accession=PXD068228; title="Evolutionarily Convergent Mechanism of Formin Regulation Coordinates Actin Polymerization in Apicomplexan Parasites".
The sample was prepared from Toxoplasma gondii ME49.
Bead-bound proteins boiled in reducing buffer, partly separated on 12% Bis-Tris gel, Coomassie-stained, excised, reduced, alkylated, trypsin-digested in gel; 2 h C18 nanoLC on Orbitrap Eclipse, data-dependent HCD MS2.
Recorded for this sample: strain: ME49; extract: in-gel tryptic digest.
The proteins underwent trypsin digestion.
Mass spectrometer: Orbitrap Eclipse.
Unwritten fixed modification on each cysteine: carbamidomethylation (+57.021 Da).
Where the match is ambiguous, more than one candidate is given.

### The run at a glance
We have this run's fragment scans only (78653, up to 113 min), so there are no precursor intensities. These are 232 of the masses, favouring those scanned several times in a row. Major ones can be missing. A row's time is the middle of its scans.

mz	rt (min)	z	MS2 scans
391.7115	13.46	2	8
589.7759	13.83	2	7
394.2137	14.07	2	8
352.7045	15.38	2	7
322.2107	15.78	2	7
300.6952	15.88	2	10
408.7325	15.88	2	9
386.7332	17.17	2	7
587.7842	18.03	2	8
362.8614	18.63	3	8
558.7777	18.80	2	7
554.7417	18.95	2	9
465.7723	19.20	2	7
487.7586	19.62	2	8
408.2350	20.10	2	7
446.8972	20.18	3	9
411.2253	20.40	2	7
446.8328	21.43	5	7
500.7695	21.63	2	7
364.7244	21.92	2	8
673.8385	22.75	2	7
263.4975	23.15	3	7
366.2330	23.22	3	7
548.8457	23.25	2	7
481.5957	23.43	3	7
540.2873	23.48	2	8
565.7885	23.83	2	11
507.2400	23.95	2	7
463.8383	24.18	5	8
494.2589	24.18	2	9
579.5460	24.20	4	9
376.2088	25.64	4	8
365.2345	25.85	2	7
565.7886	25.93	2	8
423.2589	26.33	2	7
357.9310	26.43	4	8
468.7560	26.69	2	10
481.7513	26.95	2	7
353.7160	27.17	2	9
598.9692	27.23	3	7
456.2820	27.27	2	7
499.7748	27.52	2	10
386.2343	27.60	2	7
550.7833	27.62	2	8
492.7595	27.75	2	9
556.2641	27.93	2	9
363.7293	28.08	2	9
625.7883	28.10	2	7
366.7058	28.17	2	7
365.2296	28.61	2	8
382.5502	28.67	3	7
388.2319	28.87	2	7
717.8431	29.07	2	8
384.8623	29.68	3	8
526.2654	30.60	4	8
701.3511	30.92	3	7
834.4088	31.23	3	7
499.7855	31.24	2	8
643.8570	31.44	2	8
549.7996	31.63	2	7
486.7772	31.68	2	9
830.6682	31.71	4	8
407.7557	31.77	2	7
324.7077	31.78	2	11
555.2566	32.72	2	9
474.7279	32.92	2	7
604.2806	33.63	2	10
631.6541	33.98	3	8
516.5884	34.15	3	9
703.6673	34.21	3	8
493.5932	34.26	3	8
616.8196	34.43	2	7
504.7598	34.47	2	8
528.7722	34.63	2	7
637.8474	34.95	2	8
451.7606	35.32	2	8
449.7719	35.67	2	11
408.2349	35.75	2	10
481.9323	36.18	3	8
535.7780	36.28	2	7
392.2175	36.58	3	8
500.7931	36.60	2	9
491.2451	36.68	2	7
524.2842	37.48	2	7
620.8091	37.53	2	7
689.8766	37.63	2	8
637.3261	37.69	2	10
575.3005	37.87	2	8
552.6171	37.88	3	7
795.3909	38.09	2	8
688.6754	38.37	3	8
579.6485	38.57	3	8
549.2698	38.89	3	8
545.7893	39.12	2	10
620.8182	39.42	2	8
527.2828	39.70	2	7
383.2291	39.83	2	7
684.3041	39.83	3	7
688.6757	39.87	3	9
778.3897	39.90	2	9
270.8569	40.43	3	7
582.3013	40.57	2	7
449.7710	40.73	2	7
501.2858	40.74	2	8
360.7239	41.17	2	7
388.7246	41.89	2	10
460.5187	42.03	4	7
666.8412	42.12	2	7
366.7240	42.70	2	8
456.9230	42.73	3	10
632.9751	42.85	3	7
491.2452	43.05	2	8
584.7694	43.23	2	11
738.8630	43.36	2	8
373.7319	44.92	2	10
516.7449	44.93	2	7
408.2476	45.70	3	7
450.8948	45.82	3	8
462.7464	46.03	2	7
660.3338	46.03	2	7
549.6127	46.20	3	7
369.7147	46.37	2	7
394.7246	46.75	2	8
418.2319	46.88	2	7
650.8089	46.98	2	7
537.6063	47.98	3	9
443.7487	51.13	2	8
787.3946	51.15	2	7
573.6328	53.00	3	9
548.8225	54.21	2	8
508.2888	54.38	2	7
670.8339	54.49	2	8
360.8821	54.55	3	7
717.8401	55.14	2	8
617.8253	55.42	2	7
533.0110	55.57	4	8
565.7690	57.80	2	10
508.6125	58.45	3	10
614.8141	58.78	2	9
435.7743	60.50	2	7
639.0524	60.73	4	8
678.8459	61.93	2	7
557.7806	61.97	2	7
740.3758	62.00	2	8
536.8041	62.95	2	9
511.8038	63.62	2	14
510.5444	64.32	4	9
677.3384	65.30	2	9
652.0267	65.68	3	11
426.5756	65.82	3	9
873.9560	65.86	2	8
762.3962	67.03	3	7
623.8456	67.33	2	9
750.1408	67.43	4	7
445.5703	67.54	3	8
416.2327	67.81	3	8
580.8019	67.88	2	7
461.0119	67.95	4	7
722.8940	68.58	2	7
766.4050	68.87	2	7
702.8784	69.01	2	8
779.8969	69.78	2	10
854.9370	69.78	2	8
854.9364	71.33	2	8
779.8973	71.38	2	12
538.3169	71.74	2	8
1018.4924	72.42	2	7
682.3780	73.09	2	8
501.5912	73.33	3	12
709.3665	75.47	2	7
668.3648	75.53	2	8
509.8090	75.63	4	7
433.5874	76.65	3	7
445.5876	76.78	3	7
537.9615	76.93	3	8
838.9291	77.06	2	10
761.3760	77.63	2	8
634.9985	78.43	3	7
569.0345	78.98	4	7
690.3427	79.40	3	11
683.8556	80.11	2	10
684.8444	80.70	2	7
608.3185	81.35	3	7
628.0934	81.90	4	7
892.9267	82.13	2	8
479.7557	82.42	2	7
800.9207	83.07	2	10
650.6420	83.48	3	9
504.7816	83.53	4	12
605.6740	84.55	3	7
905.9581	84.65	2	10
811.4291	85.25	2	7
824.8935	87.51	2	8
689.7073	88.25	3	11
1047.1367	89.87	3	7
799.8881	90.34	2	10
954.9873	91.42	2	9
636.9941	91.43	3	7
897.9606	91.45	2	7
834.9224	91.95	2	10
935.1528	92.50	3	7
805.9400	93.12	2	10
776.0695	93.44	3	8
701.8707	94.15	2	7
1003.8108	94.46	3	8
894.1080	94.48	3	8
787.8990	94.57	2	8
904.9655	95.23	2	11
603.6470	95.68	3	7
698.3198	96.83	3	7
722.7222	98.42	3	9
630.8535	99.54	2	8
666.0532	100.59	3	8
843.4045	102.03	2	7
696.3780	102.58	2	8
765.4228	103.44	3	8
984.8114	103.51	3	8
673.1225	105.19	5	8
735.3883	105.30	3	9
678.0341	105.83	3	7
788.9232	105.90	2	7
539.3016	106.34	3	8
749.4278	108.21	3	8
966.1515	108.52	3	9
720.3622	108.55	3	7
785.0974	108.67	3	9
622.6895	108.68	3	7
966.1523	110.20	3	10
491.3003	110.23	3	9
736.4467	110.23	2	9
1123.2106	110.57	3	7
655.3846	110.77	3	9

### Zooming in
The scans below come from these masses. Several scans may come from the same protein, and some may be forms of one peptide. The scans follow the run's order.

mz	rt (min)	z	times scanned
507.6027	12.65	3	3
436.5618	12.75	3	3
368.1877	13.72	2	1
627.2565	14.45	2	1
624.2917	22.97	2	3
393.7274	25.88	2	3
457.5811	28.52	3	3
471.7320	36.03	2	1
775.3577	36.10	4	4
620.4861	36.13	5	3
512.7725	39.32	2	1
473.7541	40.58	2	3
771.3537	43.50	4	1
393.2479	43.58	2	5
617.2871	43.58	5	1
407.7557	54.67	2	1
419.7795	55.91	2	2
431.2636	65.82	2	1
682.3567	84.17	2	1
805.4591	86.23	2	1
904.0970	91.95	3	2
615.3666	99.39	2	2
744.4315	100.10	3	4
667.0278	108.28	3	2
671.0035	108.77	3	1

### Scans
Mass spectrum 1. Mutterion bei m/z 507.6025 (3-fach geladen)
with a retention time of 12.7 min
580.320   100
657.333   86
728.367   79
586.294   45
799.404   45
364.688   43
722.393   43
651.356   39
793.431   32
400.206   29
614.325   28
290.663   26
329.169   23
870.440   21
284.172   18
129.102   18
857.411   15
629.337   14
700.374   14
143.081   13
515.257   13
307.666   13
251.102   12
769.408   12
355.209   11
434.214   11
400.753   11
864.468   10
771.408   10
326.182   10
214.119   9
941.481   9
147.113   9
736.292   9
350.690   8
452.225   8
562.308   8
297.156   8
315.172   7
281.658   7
Peak assignments: y1-H2O 129.102 | internal AA 143.081 | y1 147.113 | internal AAA 214.119 | y2 284.172 | y5²⁺ 290.663 | internal APQ 297.156 | y6²⁺ 326.182 | b7²⁺ 329.169 | y3 355.209 | b8²⁺ 364.688 | b9²⁺ 400.206 | internal PQAH 434.214 | b5 515.257 | y5 580.320 | b6 586.294 | a7 629.337 | y6 651.356 | b7 657.333 | a8 700.374 | y7 722.393 | b8 728.367 | a9 771.408 | y8 793.431 | b9 799.404 | y9 864.468 | b10 870.440 | b11 941.481
Putative peptide: GRTEAAAAAAAPQAHK, 0.99
Protein: Minor histocompatibility antigen h13, putative (TGME49_237150, S8GDV7)

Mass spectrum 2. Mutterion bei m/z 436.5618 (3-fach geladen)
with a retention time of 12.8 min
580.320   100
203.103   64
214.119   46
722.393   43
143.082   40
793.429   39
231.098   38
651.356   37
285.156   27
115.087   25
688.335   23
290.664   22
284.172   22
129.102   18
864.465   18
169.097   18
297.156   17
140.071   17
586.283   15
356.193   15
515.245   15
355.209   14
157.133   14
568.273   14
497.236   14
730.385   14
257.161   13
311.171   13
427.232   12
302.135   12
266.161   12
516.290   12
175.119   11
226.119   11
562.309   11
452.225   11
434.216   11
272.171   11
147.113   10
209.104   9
Relative to scan 1, the neutral mass is about 213.12 Da lighter. The peaks in common include scan 1's y2, y3, y5, y5²⁺, y6, y7, y8 and y9. Shifted by that mass: scan 1's b5 to 302.135 (b3 here), b8 to 515.245 (b6 here), b9 to 586.283 (b7 here).
Peak assignments: internal AA-CO 115.087 | y1-H2O 129.102 | internal AA 143.082 | y1 147.113 | internal AP 169.097 | a2 203.103 | internal AH 209.104 | internal AAA 214.119 | internal PQ 226.119 | b2 231.098 | y2-H2O 266.161 | y2 284.172 | internal AAAA 285.156 | y5²⁺ 290.664 | internal APQ 297.156 | b3 302.135 | internal AAAP 311.171 | y3 355.209 | internal PQAH 434.216 | b6-H2O 497.236 | b6 515.245 | b7-H2O 568.273 | y5 580.320 | b7 586.283 | y6 651.356 | y7 722.393 | y8 793.429 | y9 864.465
Putative peptide: TEAAAAAAAPQAHK, 0.99
Protein: Minor histocompatibility antigen h13, putative (TGME49_237150, S8GDV7)

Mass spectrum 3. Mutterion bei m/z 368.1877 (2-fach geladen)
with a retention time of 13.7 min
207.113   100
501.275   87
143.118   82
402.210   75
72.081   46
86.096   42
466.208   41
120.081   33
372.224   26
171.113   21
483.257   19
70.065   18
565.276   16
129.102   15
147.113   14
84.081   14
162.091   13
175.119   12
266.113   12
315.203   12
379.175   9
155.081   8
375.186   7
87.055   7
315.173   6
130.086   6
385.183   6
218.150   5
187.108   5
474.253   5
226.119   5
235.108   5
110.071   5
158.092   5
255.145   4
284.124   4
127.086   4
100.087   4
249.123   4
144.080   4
Peak assignments: immonium P 70.065 | immonium K-NH3 84.081 | immonium F 120.081 | internal GP-CO 127.086 | y1-H2O 129.102 | y1-NH3 130.086 | y1 147.113 | internal GP 155.081 | a2 207.113 | y2 218.150 | internal GPA 226.119 | b2 235.108 | internal EGP-H2O 266.113 | internal EGP 284.124 | y3 315.203 | y4 372.224 | y5-H2O 483.257
Putative peptide: SFEGPAK, 0.99
Protein: Minor histocompatibility antigen h13, putative (TGME49_237150, S8GDV7)

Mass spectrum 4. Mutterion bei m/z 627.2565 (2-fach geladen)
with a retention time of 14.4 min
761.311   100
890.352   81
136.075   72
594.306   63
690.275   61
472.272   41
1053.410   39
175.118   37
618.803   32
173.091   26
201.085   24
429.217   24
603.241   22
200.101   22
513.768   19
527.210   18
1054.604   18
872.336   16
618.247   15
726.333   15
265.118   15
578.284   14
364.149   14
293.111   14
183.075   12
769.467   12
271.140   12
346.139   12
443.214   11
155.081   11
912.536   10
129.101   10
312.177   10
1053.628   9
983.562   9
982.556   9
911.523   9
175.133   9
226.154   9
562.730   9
Peak assignments: immonium Y 136.075 | a2 173.091 | y1 175.118 | b2-H2O 183.075 | b2 201.085 | internal YE-CO 265.118 | internal YE 293.111 | y2 312.177 | b3-H2O 346.139 | b3 364.149 | y3 443.214 | y8²⁺ 527.210 | y9²⁺ 562.730 | y4 603.241 | prec-H2O²⁺ 618.247 | y5 690.275 | y6 761.311 | y7-H2O 872.336 | y7 890.352 | y8 1053.410
Putative peptide: EAYEASCMHR, 0.99
Protein: Minor histocompatibility antigen h13, putative (TGME49_237150, S8GDV7)

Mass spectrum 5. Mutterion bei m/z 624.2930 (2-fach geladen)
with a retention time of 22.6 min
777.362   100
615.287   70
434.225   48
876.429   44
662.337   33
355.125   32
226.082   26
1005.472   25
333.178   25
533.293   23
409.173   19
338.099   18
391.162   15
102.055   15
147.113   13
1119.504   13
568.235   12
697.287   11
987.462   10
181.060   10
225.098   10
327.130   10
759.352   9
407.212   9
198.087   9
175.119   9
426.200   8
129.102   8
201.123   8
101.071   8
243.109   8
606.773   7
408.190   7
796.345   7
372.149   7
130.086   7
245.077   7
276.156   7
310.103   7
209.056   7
Peak assignments: a1 101.071 | immonium E 102.055 | y1-H2O 129.102 | y1-NH3 130.086 | y1 147.113 | internal VT 201.123 | b2-H2O 225.098 | b2-NH3 226.082 | b2 243.109 | internal DE 245.077 | y2 276.156 | y3 333.178 | b3-NH3 355.125 | b3 372.149 | y4 434.225 | y5 533.293 | b5-H2O 568.235 | prec-H2O²⁺ 615.287 | y6 662.337 | b6-H2O 697.287 | y7-H2O 759.352 | y7 777.362 | b7-H2O 796.345 | y8 876.429 | y9-H2O 987.462 | y9 1005.472 | y10 1119.504
Putative peptide: QNEVDEVTGEK, 0.99
Protein: Minor histocompatibility antigen h13, putative (TGME49_237150, S8GDV7)

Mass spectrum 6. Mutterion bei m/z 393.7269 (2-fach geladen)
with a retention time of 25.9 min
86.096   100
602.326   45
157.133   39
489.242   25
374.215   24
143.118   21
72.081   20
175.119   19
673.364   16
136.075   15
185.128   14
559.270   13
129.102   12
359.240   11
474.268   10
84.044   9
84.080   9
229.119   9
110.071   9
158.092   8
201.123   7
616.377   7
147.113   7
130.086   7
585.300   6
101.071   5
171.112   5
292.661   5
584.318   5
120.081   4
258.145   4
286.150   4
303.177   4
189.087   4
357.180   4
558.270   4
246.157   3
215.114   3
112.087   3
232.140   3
Peak assignments: immonium L/I 86.096 | immonium R-NH3 112.087 | a2 157.133 | y1-NH3 158.092 | y1 175.119 | b2 185.128 | internal LD-CO 201.123 | y2-NH3 215.114 | internal LD 229.119 | y2 232.140 | y3-NH3 286.150 | y6-H2O²⁺ 292.661 | y3 303.177 | y4 374.215 | y5 489.242 | y6-H2O 584.318 | y6-NH3 585.300 | y6 602.326 | y7 673.364
Putative peptide: LALDAAGR, 0.99
Protein: Uncharacterized protein (TGME49_235990, S8GE29)

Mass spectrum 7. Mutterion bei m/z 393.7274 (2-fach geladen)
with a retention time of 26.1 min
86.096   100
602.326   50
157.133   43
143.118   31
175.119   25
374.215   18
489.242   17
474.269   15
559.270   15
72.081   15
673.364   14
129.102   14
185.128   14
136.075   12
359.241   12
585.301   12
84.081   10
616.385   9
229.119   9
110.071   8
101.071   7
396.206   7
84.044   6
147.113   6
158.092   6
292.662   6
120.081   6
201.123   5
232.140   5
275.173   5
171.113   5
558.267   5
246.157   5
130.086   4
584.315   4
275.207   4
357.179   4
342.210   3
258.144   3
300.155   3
Same precursor as scan 6 and at about the same time. The peaks in common include scan 6's b2, y1, y2, y4, y5, y6 and y7.
Peak assignments: immonium L/I 86.096 | a2 157.133 | y1-NH3 158.092 | y1 175.119 | b2 185.128 | internal LD-CO 201.123 | internal LD 229.119 | y2 232.140 | y6-H2O²⁺ 292.662 | internal ALD 300.155 | y4 374.215 | y5 489.242 | y6-H2O 584.315 | y6-NH3 585.301 | y6 602.326 | y7 673.364
Putative peptide: LALDAAGR, 0.99
Protein: Uncharacterized protein (TGME49_235990, S8GE29)

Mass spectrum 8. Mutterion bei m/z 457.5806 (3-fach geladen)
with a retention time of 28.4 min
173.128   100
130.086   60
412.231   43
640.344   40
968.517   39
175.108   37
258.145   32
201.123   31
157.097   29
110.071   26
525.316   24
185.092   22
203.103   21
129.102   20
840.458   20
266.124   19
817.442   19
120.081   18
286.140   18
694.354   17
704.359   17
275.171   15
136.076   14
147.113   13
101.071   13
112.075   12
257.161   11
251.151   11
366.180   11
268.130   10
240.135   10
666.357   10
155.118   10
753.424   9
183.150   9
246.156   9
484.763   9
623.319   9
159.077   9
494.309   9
Peak assignments: immonium Q 101.071 | immonium H 110.071 | y1-H2O 129.102 | y1-NH3 130.086 | y1 147.113 | internal VG 157.097 | internal AS 159.077 | internal TV-CO 173.128 | a2 175.108 | b2-H2O 185.092 | internal TV 201.123 | b2 203.103 | internal IH 251.151 | y2-H2O 257.161 | y2-NH3 258.145 | internal HQ 266.124 | y2 275.171 | b3-H2O 286.140 | internal DIH 366.180 | y3 412.231 | y9²⁺ 484.763 | y4 525.316 | y5-NH3 623.319 | y5 640.344 | y6 753.424 | y7 840.458 | y9 968.517
Putative peptide: TTTVGASIDIHQK, 0.99
Protein: Minor histocompatibility antigen h13, putative (TGME49_237150, S8GDV7)

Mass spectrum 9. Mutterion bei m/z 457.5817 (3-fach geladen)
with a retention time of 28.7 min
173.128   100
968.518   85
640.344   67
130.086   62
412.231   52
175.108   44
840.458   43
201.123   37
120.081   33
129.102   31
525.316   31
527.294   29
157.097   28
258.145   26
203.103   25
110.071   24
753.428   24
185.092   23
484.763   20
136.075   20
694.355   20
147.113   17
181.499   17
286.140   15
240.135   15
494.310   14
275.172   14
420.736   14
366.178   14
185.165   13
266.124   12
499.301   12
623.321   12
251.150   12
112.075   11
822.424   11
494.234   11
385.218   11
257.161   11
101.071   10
Same precursor as scan 8 and at about the same time. The peaks in common include that scan's y2, y3, y4, y5, y6, y7, y9 and y9²⁺.
Peak assignments: immonium Q 101.071 | immonium H 110.071 | y1-H2O 129.102 | y1-NH3 130.086 | y1 147.113 | internal VG 157.097 | internal TV-CO 173.128 | a2 175.108 | b2-H2O 185.092 | internal TV 201.123 | b2 203.103 | internal IH 251.150 | y2-H2O 257.161 | y2-NH3 258.145 | internal HQ 266.124 | y2 275.172 | b3-H2O 286.140 | internal DIH 366.178 | y3 412.231 | y7²⁺ 420.736 | y9²⁺ 484.763 | internal DIHQ 494.234 | y4 525.316 | y5-NH3 623.321 | y5 640.344 | y6 753.428 | y7 840.458 | y9 968.518
Putative peptide: TTTVGASIDIHQK, 0.99
Protein: Minor histocompatibility antigen h13, putative (TGME49_237150, S8GDV7)

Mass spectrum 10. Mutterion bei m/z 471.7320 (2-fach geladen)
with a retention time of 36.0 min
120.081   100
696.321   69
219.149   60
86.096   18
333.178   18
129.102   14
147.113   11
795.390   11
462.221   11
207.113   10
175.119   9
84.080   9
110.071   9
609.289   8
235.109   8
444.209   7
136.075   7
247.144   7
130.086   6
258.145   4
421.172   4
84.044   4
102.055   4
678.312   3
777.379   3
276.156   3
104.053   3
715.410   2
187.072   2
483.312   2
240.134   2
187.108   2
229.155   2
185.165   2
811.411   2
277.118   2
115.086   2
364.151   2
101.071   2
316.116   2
Peak assignments: immonium E-H2O 84.044 | immonium K-NH3 84.080 | immonium E 102.055 | immonium F 120.081 | y1-H2O 129.102 | y1-NH3 130.086 | y1 147.113 | internal EG 187.072 | internal VS 187.108 | internal SF-CO 207.113 | a2 219.149 | internal SF 235.109 | b2 247.144 | y2-H2O 258.145 | y2 276.156 | internal FE 277.118 | internal EGE 316.116 | y3 333.178 | internal SFE 364.151 | internal SFEG 421.172 | y4-H2O 444.209 | y4 462.221 | y5 609.289 | y6-H2O 678.312 | y6 696.321 | y7-H2O 777.379 | y7 795.390
Putative peptide: FVSFEGEK, 0.99
Protein: Uncharacterized protein (TGME49_235990, S8GE29)

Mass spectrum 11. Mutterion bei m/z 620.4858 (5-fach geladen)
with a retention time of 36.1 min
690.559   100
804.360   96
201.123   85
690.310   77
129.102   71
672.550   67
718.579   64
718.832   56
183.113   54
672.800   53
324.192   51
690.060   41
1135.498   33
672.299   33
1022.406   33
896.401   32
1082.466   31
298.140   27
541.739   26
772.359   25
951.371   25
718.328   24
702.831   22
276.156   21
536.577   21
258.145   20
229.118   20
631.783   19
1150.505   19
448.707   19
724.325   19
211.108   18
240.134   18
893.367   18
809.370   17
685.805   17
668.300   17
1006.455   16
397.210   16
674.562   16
Peak assignments: y1-H2O 129.102 | a2 201.123 | b2-H2O 211.108 | b2 229.118 | y2-H2O 258.145 | y2 276.156 | internal PAE 298.140 | b3-H2O 324.192 | internal PAEV 397.210 | y7²⁺ 448.707 | y14³⁺ 536.577 | y9²⁺ 541.739 | y14-CH4SO²⁺ 772.359 | y14²⁺ 804.360 | y6 809.370 | y7 896.401 | y9 1082.466
Putative peptide: EVLAYREDEEEKPAEVEGESEM[+15.9949]KEEK, 0.60
Protein: Minor histocompatibility antigen h13, putative (TGME49_237150, S8GDV7), if the peptide is right

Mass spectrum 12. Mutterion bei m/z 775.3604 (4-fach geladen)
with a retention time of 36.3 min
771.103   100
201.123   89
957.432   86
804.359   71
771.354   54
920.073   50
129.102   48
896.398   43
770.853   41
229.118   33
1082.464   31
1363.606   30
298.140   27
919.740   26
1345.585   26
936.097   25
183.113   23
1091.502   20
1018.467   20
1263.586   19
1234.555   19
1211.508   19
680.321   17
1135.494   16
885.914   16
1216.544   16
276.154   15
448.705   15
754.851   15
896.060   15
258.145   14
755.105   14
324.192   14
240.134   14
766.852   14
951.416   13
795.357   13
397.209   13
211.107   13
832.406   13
Peak assignments: y1-H2O 129.102 | a2 201.123 | b2-H2O 211.107 | b2 229.118 | y2-H2O 258.145 | y2 276.154 | internal PAE 298.140 | b3-H2O 324.192 | internal PAEV 397.209 | y7²⁺ 448.705 | y5 680.321 | prec-H2O⁴⁺ 770.853 | prec-NH3⁴⁺ 771.103 | prec-NH3⁴⁺ M+1 771.354 | y14-H2O²⁺ 795.357 | y14²⁺ 804.359 | y7-CH4SO 832.406 | b15-H2O²⁺ 885.914 | y22³⁺ 896.060 | y7 896.398 | y23³⁺ 919.740 | y23³⁺ M+1 920.073 | y24³⁺ 957.432 | y9-CH4SO 1018.467 | y9 1082.464 | y10 1211.508 | b10-H2O 1216.544 | b10 1234.555 | b11-H2O 1345.585 | b11 1363.606
Putative peptide: EVLAYREDEEEKPAEVEGESEM[+15.9949]KEEK, 0.90
Protein: Minor histocompatibility antigen h13, putative (TGME49_237150, S8GDV7)

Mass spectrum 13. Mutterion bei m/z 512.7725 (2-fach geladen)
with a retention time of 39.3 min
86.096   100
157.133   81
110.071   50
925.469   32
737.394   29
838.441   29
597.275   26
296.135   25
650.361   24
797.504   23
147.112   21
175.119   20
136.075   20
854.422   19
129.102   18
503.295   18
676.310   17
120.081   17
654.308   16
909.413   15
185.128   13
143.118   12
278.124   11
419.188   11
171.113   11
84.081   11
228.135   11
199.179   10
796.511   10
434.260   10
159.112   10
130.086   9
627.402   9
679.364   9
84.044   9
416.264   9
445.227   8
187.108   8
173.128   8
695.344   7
Peak assignments: immonium L/I 86.096 | immonium F 120.081 | a2 159.112 | y1 175.119 | b2 187.108 | y4 416.264 | y5 503.295 | y6 650.361 | y7 737.394 | y8 838.441 | y9 925.469
Putative peptide: VSTSFSGALR, 0.90
Protein: Uncharacterized protein (TGME49_235990, S8GE29)

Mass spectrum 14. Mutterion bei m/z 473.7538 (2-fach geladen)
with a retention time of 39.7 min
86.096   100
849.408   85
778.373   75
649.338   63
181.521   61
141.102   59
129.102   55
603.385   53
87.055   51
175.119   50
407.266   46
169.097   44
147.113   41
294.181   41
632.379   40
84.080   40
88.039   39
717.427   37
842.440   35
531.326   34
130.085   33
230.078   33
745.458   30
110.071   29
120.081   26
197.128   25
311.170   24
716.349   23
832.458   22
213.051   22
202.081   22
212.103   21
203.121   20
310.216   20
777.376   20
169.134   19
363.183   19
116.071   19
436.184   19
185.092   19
Peak assignments: immonium K-NH3 84.080 | immonium L/I 86.096 | a1 87.055 | immonium D 88.039 | immonium F 120.081 | y1-H2O 129.102 | y1-NH3 130.085 | y1 147.113 | a2 202.081 | b2-NH3 213.051 | b2 230.078 | y2 294.181 | internal NPV 311.170 | y3 407.266 | y5 603.385 | y6 717.427 | y7 832.458
Putative peptide: NDNPVLFK, 0.99
Protein: Uncharacterized protein (TGME49_235990, S8GE29)

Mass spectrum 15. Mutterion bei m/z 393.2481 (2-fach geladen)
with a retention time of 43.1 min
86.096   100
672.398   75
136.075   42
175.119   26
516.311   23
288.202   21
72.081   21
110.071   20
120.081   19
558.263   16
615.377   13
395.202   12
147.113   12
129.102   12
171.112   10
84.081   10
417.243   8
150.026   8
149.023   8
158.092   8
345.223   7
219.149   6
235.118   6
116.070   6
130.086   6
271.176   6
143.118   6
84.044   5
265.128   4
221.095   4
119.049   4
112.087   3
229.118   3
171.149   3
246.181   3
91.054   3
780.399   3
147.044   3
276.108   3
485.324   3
Peak assignments: immonium V 72.081 | immonium E-H2O 84.044 | immonium L/I 86.096 | immonium R-NH3 112.087 | a2 143.118 | y1-NH3 158.092 | b2 171.112 | y1 175.119 | internal VE 229.118 | y2-NH3 271.176 | y2 288.202 | y3 417.243 | y4 516.311 | y5 615.377 | y6 672.398
Putative peptide: IGVVELR, 0.99
Protein: Uncharacterized protein (TGME49_235990, S8GE29)

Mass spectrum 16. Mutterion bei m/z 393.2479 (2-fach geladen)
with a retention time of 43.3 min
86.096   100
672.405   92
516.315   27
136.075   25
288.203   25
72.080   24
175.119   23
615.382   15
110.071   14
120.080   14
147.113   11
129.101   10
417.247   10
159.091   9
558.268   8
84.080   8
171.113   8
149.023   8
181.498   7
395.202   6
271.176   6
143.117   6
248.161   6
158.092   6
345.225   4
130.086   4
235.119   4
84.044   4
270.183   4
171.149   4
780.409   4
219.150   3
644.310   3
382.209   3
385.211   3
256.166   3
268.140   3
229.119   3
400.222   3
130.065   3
Same precursor as scan 15 and at about the same time. Recurring here: that scan's b2, y1, y2, y3, y4, y5 and y6.
Peak assignments: immonium V 72.080 | immonium E-H2O 84.044 | immonium L/I 86.096 | a2 143.117 | y1-NH3 158.092 | b2 171.113 | y1 175.119 | internal VE 229.119 | internal GVV 256.166 | b3 270.183 | y2-NH3 271.176 | y2 288.203 | internal GVVE 385.211 | y3-NH3 400.222 | y3 417.247 | y4 516.315 | y5 615.382 | y6 672.405
Putative peptide: IGVVELR, 0.99
Protein: Uncharacterized protein (TGME49_235990, S8GE29)

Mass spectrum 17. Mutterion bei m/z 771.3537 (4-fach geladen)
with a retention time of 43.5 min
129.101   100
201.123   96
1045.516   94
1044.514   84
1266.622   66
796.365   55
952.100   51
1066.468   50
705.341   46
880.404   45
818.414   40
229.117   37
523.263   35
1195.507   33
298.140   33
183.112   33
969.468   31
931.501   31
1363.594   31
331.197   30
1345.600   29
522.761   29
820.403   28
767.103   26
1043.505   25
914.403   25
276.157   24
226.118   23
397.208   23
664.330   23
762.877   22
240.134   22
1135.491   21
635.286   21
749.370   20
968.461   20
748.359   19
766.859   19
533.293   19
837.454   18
Against scan 12, the neutral mass is about 16.03 Da lighter. Shared peaks include scan 12's b2, b11 and y2. Moved by the same mass, divided by the ion's charge: that scan's y10 to 1195.507, y23³⁺ to 914.403, y24³⁺ to 952.100.
Peak assignments: y1-H2O 129.101 | a2 201.123 | b2 229.117 | y2 276.157 | internal PAE 298.140 | internal PAEV 397.208 | y4 533.293 | y5 664.330 | prec-NH3⁴⁺ 767.103 | y14²⁺ 796.365 | y7 880.404 | y23³⁺ 914.403 | y24³⁺ 952.100 | y9 1066.468 | y10 1195.507 | b11 1363.594
Putative peptide: EVLAYREDEEEKPAEVEGESEMKEEK, 0.90
Protein: Minor histocompatibility antigen h13, putative (TGME49_237150, S8GDV7)

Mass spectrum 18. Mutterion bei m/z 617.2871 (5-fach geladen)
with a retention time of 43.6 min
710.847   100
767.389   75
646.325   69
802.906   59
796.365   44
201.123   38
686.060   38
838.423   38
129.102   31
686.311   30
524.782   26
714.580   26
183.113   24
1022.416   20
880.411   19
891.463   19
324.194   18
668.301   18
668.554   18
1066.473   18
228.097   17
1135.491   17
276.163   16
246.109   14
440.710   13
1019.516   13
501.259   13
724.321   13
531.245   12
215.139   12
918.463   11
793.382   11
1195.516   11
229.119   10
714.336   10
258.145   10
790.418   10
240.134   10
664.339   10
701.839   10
The same neutral mass as scan 17, at another charge and at about the same time. Shared peaks include that scan's b2, y5, y7, y9, y10 and y14²⁺.
Peak assignments: y1-H2O 129.102 | a2 201.123 | b2 229.119 | y2-H2O 258.145 | b3-H2O 324.194 | y7²⁺ 440.710 | y14³⁺ 531.245 | y5-H2O 646.325 | y5 664.339 | y6 793.382 | y14²⁺ 796.365 | y7 880.411 | y9 1066.473 | y10 1195.516
Putative peptide: EVLAYREDEEEKPAEVEGESEMKEEK, 0.90
Protein: Minor histocompatibility antigen h13, putative (TGME49_237150, S8GDV7)

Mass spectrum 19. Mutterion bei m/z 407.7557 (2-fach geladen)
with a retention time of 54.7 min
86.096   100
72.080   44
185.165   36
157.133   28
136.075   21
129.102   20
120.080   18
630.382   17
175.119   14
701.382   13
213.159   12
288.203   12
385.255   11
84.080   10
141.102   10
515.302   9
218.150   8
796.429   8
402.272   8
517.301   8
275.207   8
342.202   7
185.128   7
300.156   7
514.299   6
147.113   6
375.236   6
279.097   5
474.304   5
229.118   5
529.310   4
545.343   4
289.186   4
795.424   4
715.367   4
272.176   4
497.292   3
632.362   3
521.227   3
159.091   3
Peak assignments: immonium K-NH3 84.080 | immonium L/I 86.096 | y1-H2O 129.102 | y1 147.113 | a2 157.133 | b2 185.128 | y2 218.150 | y3 289.186 | internal DLA 300.156 | internal LLD 342.202 | y4 402.272 | y5 517.301 | y6 630.382
Putative peptide: ALLDLAAK, 0.98
Protein: Uncharacterized protein (TGME49_235990, S8GE29)

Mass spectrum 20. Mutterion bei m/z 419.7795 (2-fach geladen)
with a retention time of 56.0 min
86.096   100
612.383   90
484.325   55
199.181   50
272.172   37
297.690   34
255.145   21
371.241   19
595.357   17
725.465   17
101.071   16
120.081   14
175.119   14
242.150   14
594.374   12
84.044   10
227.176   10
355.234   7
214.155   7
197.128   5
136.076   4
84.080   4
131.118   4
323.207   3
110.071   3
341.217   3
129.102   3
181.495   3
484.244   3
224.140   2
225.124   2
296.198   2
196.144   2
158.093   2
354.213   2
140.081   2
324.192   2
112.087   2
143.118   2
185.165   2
Peak assignments: immonium Q-NH3 84.044 | immonium L/I 86.096 | immonium Q 101.071 | immonium R-NH3 112.087 | y1-NH3 158.093 | y1 175.119 | internal VP 197.128 | a2 199.181 | internal LQ-CO 214.155 | b2 227.176 | internal LQ 242.150 | y2-NH3 255.145 | y2 272.172 | internal QLV 341.217 | y3-NH3 354.213 | b3 355.234 | y3 371.241 | y4 484.325 | y5-NH3 595.357 | y5 612.383 | y6 725.465
Putative peptide: LLQLVPR, 0.99
Protein: Uncharacterized protein (TGME49_235990, S8GE29)

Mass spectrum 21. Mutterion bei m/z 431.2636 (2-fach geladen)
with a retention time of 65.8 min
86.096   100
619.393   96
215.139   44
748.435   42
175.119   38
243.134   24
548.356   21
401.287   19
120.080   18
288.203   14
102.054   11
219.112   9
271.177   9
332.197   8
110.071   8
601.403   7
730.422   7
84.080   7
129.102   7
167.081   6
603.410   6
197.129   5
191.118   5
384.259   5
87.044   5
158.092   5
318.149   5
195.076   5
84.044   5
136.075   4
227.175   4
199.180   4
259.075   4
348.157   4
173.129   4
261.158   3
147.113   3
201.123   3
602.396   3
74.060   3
Peak assignments: immonium E-H2O 84.044 | immonium L/I 86.096 | immonium E 102.054 | immonium F 120.080 | y1-NH3 158.092 | y1 175.119 | internal AF-CO 191.118 | internal LI-CO 199.180 | a2 215.139 | internal AF 219.112 | internal LI 227.175 | b2 243.134 | internal FL 261.158 | y2-NH3 271.177 | y2 288.203 | internal AFL 332.197 | internal EAF 348.157 | y3-NH3 384.259 | y3 401.287 | y4 548.356 | y5 619.393 | y6-H2O 730.422 | y6 748.435
Putative peptide: LEAFLIR, 0.99
Protein: Uncharacterized protein (TGME49_235990, S8GE29)

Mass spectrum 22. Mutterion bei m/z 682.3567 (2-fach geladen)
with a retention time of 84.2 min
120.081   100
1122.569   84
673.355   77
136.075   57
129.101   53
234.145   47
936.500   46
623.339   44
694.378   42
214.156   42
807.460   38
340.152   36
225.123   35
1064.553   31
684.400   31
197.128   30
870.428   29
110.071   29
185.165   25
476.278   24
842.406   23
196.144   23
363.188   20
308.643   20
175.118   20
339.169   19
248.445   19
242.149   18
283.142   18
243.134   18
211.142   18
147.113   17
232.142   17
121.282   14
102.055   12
Peak assignments: immonium E 102.055 | immonium F 120.081 | y1-H2O 129.101 | y1 147.113 | a2 214.156 | b2-NH3 225.123 | y2 234.145 | b2 242.149 | internal EL 243.134 | b3-H2O 339.169 | b3-NH3 340.152 | y3 363.188 | y5 623.339 | prec-H2O²⁺ 673.355 | y6 694.378 | y7 807.460 | b8-H2O 870.428 | y8 936.500 | y10 1122.569
Putative peptide: QLDAELAFLESK, 0.99
Protein: Uncharacterized protein (TGME49_235990, S8GE29)

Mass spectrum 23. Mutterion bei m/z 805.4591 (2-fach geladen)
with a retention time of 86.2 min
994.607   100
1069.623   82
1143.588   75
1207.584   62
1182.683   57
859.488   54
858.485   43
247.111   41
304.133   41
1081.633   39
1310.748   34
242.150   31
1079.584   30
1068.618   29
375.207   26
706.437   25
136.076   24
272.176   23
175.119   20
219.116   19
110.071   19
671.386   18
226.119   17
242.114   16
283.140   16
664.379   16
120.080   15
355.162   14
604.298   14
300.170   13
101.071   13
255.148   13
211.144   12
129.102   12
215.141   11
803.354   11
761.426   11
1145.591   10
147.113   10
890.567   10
Peak assignments: immonium Q 101.071 | y1 175.119 | a2 272.176 | b2 300.170 | y6 671.386 | y9 994.607 | y10 1081.633 | y11 1182.683 | y12 1310.748
Putative peptide: WLQTSPLLAQSPLR, 0.90
Protein: Uncharacterized protein (TGME49_235990, S8GE29)

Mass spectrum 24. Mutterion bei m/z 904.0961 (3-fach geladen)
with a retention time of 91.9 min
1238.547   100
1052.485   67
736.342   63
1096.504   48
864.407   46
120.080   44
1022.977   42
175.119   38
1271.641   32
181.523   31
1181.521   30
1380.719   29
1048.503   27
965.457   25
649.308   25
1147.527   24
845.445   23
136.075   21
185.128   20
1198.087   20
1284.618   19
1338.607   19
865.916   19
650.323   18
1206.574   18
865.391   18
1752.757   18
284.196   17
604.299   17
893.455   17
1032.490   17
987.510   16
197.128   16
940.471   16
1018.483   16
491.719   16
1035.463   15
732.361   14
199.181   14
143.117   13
Peak assignments: immonium F 120.080 | a2 143.117 | y1 175.119 | internal AL 185.128 | y5 649.308 | y6 736.342 | b10 845.445 | y7 864.407 | y8 965.457 | y9-NH3 1035.463 | y9 1052.485 | y10 1181.521 | y11 1238.547 | y16 1752.757
Putative peptide: GIFGSAVAAALGQDDVGESTQSCNSLR, 0.90
Protein: RRM domain-containing protein (TGME49_208350, A0A125YXM8)

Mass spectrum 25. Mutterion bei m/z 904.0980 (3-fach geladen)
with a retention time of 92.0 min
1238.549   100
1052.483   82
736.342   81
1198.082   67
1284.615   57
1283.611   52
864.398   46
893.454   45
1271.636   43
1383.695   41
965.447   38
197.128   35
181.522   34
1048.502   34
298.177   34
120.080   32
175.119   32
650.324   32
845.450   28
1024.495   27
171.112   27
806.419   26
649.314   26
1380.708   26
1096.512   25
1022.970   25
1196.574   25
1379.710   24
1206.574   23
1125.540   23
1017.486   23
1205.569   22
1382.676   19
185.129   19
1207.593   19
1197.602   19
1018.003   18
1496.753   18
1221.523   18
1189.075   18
The same precursor as scan 24 and at about the same time. Recurring here: that scan's b10, y1, y5, y6, y7, y8, y9 and y11.
Peak assignments: immonium F 120.080 | b2 171.112 | y1 175.119 | y5 649.314 | y6 736.342 | b10 845.450 | y7 864.398 | y8 965.447 | y9 1052.483 | y11-NH3 1221.523 | y11 1238.549
Putative peptide: GIFGSAVAAALGQDDVGESTQSCNSLR, 0.90
Protein: RRM domain-containing protein (TGME49_208350, A0A125YXM8)

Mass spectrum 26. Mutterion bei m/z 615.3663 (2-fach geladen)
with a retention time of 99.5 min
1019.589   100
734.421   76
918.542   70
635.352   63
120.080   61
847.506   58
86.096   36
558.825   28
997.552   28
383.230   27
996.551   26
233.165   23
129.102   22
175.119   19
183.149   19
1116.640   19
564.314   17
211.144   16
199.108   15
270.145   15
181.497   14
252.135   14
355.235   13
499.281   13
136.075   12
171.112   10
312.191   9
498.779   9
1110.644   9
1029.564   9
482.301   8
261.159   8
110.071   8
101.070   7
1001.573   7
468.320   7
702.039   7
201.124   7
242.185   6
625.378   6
Peak assignments: immonium L/I 86.096 | immonium F 120.080 | internal VA 171.112 | y1 175.119 | a2 183.149 | internal PT 199.108 | b2 211.144 | internal FL-CO 233.165 | internal PTA-H2O 252.135 | internal FL 261.159 | internal PTA 270.145 | b3 312.191 | a4 355.235 | b4 383.230 | internal PTALV 482.301 | y10²⁺ 558.825 | y4 564.314 | y5 635.352 | y6 734.421 | y7 847.506 | y8 918.542 | y9-H2O 1001.573 | y9 1019.589 | y10 1116.640
Putative peptide: LPTALVAFLER, 0.99
Protein: RRM domain-containing protein (TGME49_208350, A0A125YXM8)

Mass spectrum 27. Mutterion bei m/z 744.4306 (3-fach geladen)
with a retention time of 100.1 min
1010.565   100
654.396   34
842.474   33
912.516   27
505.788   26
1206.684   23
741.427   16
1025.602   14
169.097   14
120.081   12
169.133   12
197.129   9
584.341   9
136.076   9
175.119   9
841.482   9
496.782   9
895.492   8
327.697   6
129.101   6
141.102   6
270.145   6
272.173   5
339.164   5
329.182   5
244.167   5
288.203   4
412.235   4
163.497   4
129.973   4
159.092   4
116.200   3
Peak assignments: internal PA-CO 141.102 | internal PA 169.097 | internal PV-CO 169.133 | y1 175.119 | internal PV 197.129 | internal PAT 270.145 | y2 272.173 | y6²⁺ 327.697 | internal TQV 329.182 | y10-H2O²⁺ 496.782 | y10²⁺ 505.788 | b6 584.341 | y6 654.396 | y7 741.427 | b9 841.482 | y8 842.474 | b10-NH3 895.492 | b10 912.516 | y10 1010.565 | b11 1025.602 | y12 1206.684
Putative peptide: AALTQVLSGALPVPATSPALTPR, 0.90
Protein: Uncharacterized protein (TGME49_235990, S8GE29)

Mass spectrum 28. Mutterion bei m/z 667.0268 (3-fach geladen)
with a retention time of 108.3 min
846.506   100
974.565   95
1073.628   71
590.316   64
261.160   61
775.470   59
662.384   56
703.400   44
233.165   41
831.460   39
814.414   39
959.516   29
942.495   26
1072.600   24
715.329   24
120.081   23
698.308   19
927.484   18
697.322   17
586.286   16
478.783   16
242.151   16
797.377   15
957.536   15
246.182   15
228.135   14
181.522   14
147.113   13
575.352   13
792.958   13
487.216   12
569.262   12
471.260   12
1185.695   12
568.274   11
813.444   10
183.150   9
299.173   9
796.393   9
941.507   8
Peak assignments: y1 147.113 | internal LQ 242.151 | y2 246.182 | y8-H2O²⁺ 471.260 | b5 487.216 | b6-H2O 568.274 | b6-NH3 569.262 | b6 586.286 | y5 590.316 | b7-H2O 697.322 | b7-NH3 698.308 | y6 703.400 | b7 715.329 | b8-H2O 796.393 | b8-NH3 797.377 | y7-H2O 813.444 | y7 831.460 | b9 927.484 | y8-H2O 941.507 | y8-NH3 942.495 | y8 959.516 | y9 1072.600 | y10 1185.695
Putative peptide: VSEGNVEVILQQISQEVK, 0.99
Protein: Uncharacterized protein (TGME49_235990, S8GE29)

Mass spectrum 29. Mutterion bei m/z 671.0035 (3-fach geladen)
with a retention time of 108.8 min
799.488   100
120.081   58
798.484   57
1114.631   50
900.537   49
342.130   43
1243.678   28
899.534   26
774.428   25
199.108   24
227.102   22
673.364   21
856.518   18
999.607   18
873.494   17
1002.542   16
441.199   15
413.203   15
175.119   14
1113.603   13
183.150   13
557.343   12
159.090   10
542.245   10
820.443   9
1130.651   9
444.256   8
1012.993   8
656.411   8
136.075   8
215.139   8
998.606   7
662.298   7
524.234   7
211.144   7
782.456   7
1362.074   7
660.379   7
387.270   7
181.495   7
Peak assignments: immonium F 120.081 | y1 175.119 | y3 387.270 | y5 660.379 | y6 774.428 | y7 873.494 | y8 1002.542
Putative peptide: EQEISFFQEVNCIIVR, 0.90
Protein: Uncharacterized protein (TGME49_235990, S8GE29)

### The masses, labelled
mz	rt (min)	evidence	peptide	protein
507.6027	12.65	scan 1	GRTEAAAAAAAPQAHK	Minor histocompatibility antigen h13, putative (S8GDV7)
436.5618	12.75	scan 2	TEAAAAAAAPQAHK	Minor histocompatibility antigen h13, putative (S8GDV7)
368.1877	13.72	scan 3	SFEGPAK	Minor histocompatibility antigen h13, putative (S8GDV7)
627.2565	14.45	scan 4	EAYEASCMHR	Minor histocompatibility antigen h13, putative (S8GDV7)
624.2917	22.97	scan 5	QNEVDEVTGEK	Minor histocompatibility antigen h13, putative (S8GDV7)
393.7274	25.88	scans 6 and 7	LALDAAGR	Uncharacterized protein (S8GE29)
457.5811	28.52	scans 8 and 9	TTTVGASIDIHQK	Minor histocompatibility antigen h13, putative (S8GDV7)
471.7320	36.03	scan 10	FVSFEGEK	Uncharacterized protein (S8GE29)
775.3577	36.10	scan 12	EVLAYREDEEEKPAEVEGESEM[+15.9949]KEEK	Minor histocompatibility antigen h13, putative (S8GDV7)
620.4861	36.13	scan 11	EVLAYREDEEEKPAEVEGESEM[+15.9949]KEEK (uncertain)	Minor histocompatibility antigen h13, putative (S8GDV7), if the peptide is right
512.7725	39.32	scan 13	VSTSFSGALR	Uncharacterized protein (S8GE29)
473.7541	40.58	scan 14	NDNPVLFK	Uncharacterized protein (S8GE29)
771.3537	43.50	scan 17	EVLAYREDEEEKPAEVEGESEMKEEK	Minor histocompatibility antigen h13, putative (S8GDV7)
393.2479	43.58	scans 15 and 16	IGVVELR	Uncharacterized protein (S8GE29)
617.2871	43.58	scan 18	EVLAYREDEEEKPAEVEGESEMKEEK	Minor histocompatibility antigen h13, putative (S8GDV7)
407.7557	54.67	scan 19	ALLDLAAK	Uncharacterized protein (S8GE29)
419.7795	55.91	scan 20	LLQLVPR	Uncharacterized protein (S8GE29)
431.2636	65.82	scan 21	LEAFLIR	Uncharacterized protein (S8GE29)
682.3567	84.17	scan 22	QLDAELAFLESK	Uncharacterized protein (S8GE29)
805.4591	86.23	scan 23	WLQTSPLLAQSPLR	Uncharacterized protein (S8GE29)
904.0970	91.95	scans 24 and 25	GIFGSAVAAALGQDDVGESTQSCNSLR	RRM domain-containing protein (A0A125YXM8)
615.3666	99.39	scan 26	LPTALVAFLER	RRM domain-containing protein (A0A125YXM8)
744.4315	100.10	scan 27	AALTQVLSGALPVPATSPALTPR	Uncharacterized protein (S8GE29)
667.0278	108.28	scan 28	VSEGNVEVILQQISQEVK	Uncharacterized protein (S8GE29)
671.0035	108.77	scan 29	EQEISFFQEVNCIIVR	Uncharacterized protein (S8GE29)

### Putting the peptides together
- Scans 1, 2, 3, 4, 5, 8, 9, 12, 17 and 18: 7 peptides of Minor histocompatibility antigen h13, putative (TGME49_237150, S8GDV7). These scans cover residues 2-17, 66-76, 177-186, 264-270, 320-332 and 389-414 of its 417 residues. Scan 11 may belong here too.
- Scans 6, 7, 10, 13, 14, 15, 16, 19, 20, 21, 22, 23, 27, 28 and 29: 13 peptides of Uncharacterized protein (TGME49_235990, S8GE29). These scans cover residues 262-281, 531-571, 579-594, 737-744, 789-798, 844-857, 916-923, 951-957, 1076-1089 and 1093-1100 of its 1244 residues.
- Scans 24, 25 and 26: 2 peptides of RRM domain-containing protein (TGME49_208350, A0A125YXM8). These scans cover residues 58-84 and 269-279 of its 369 residues.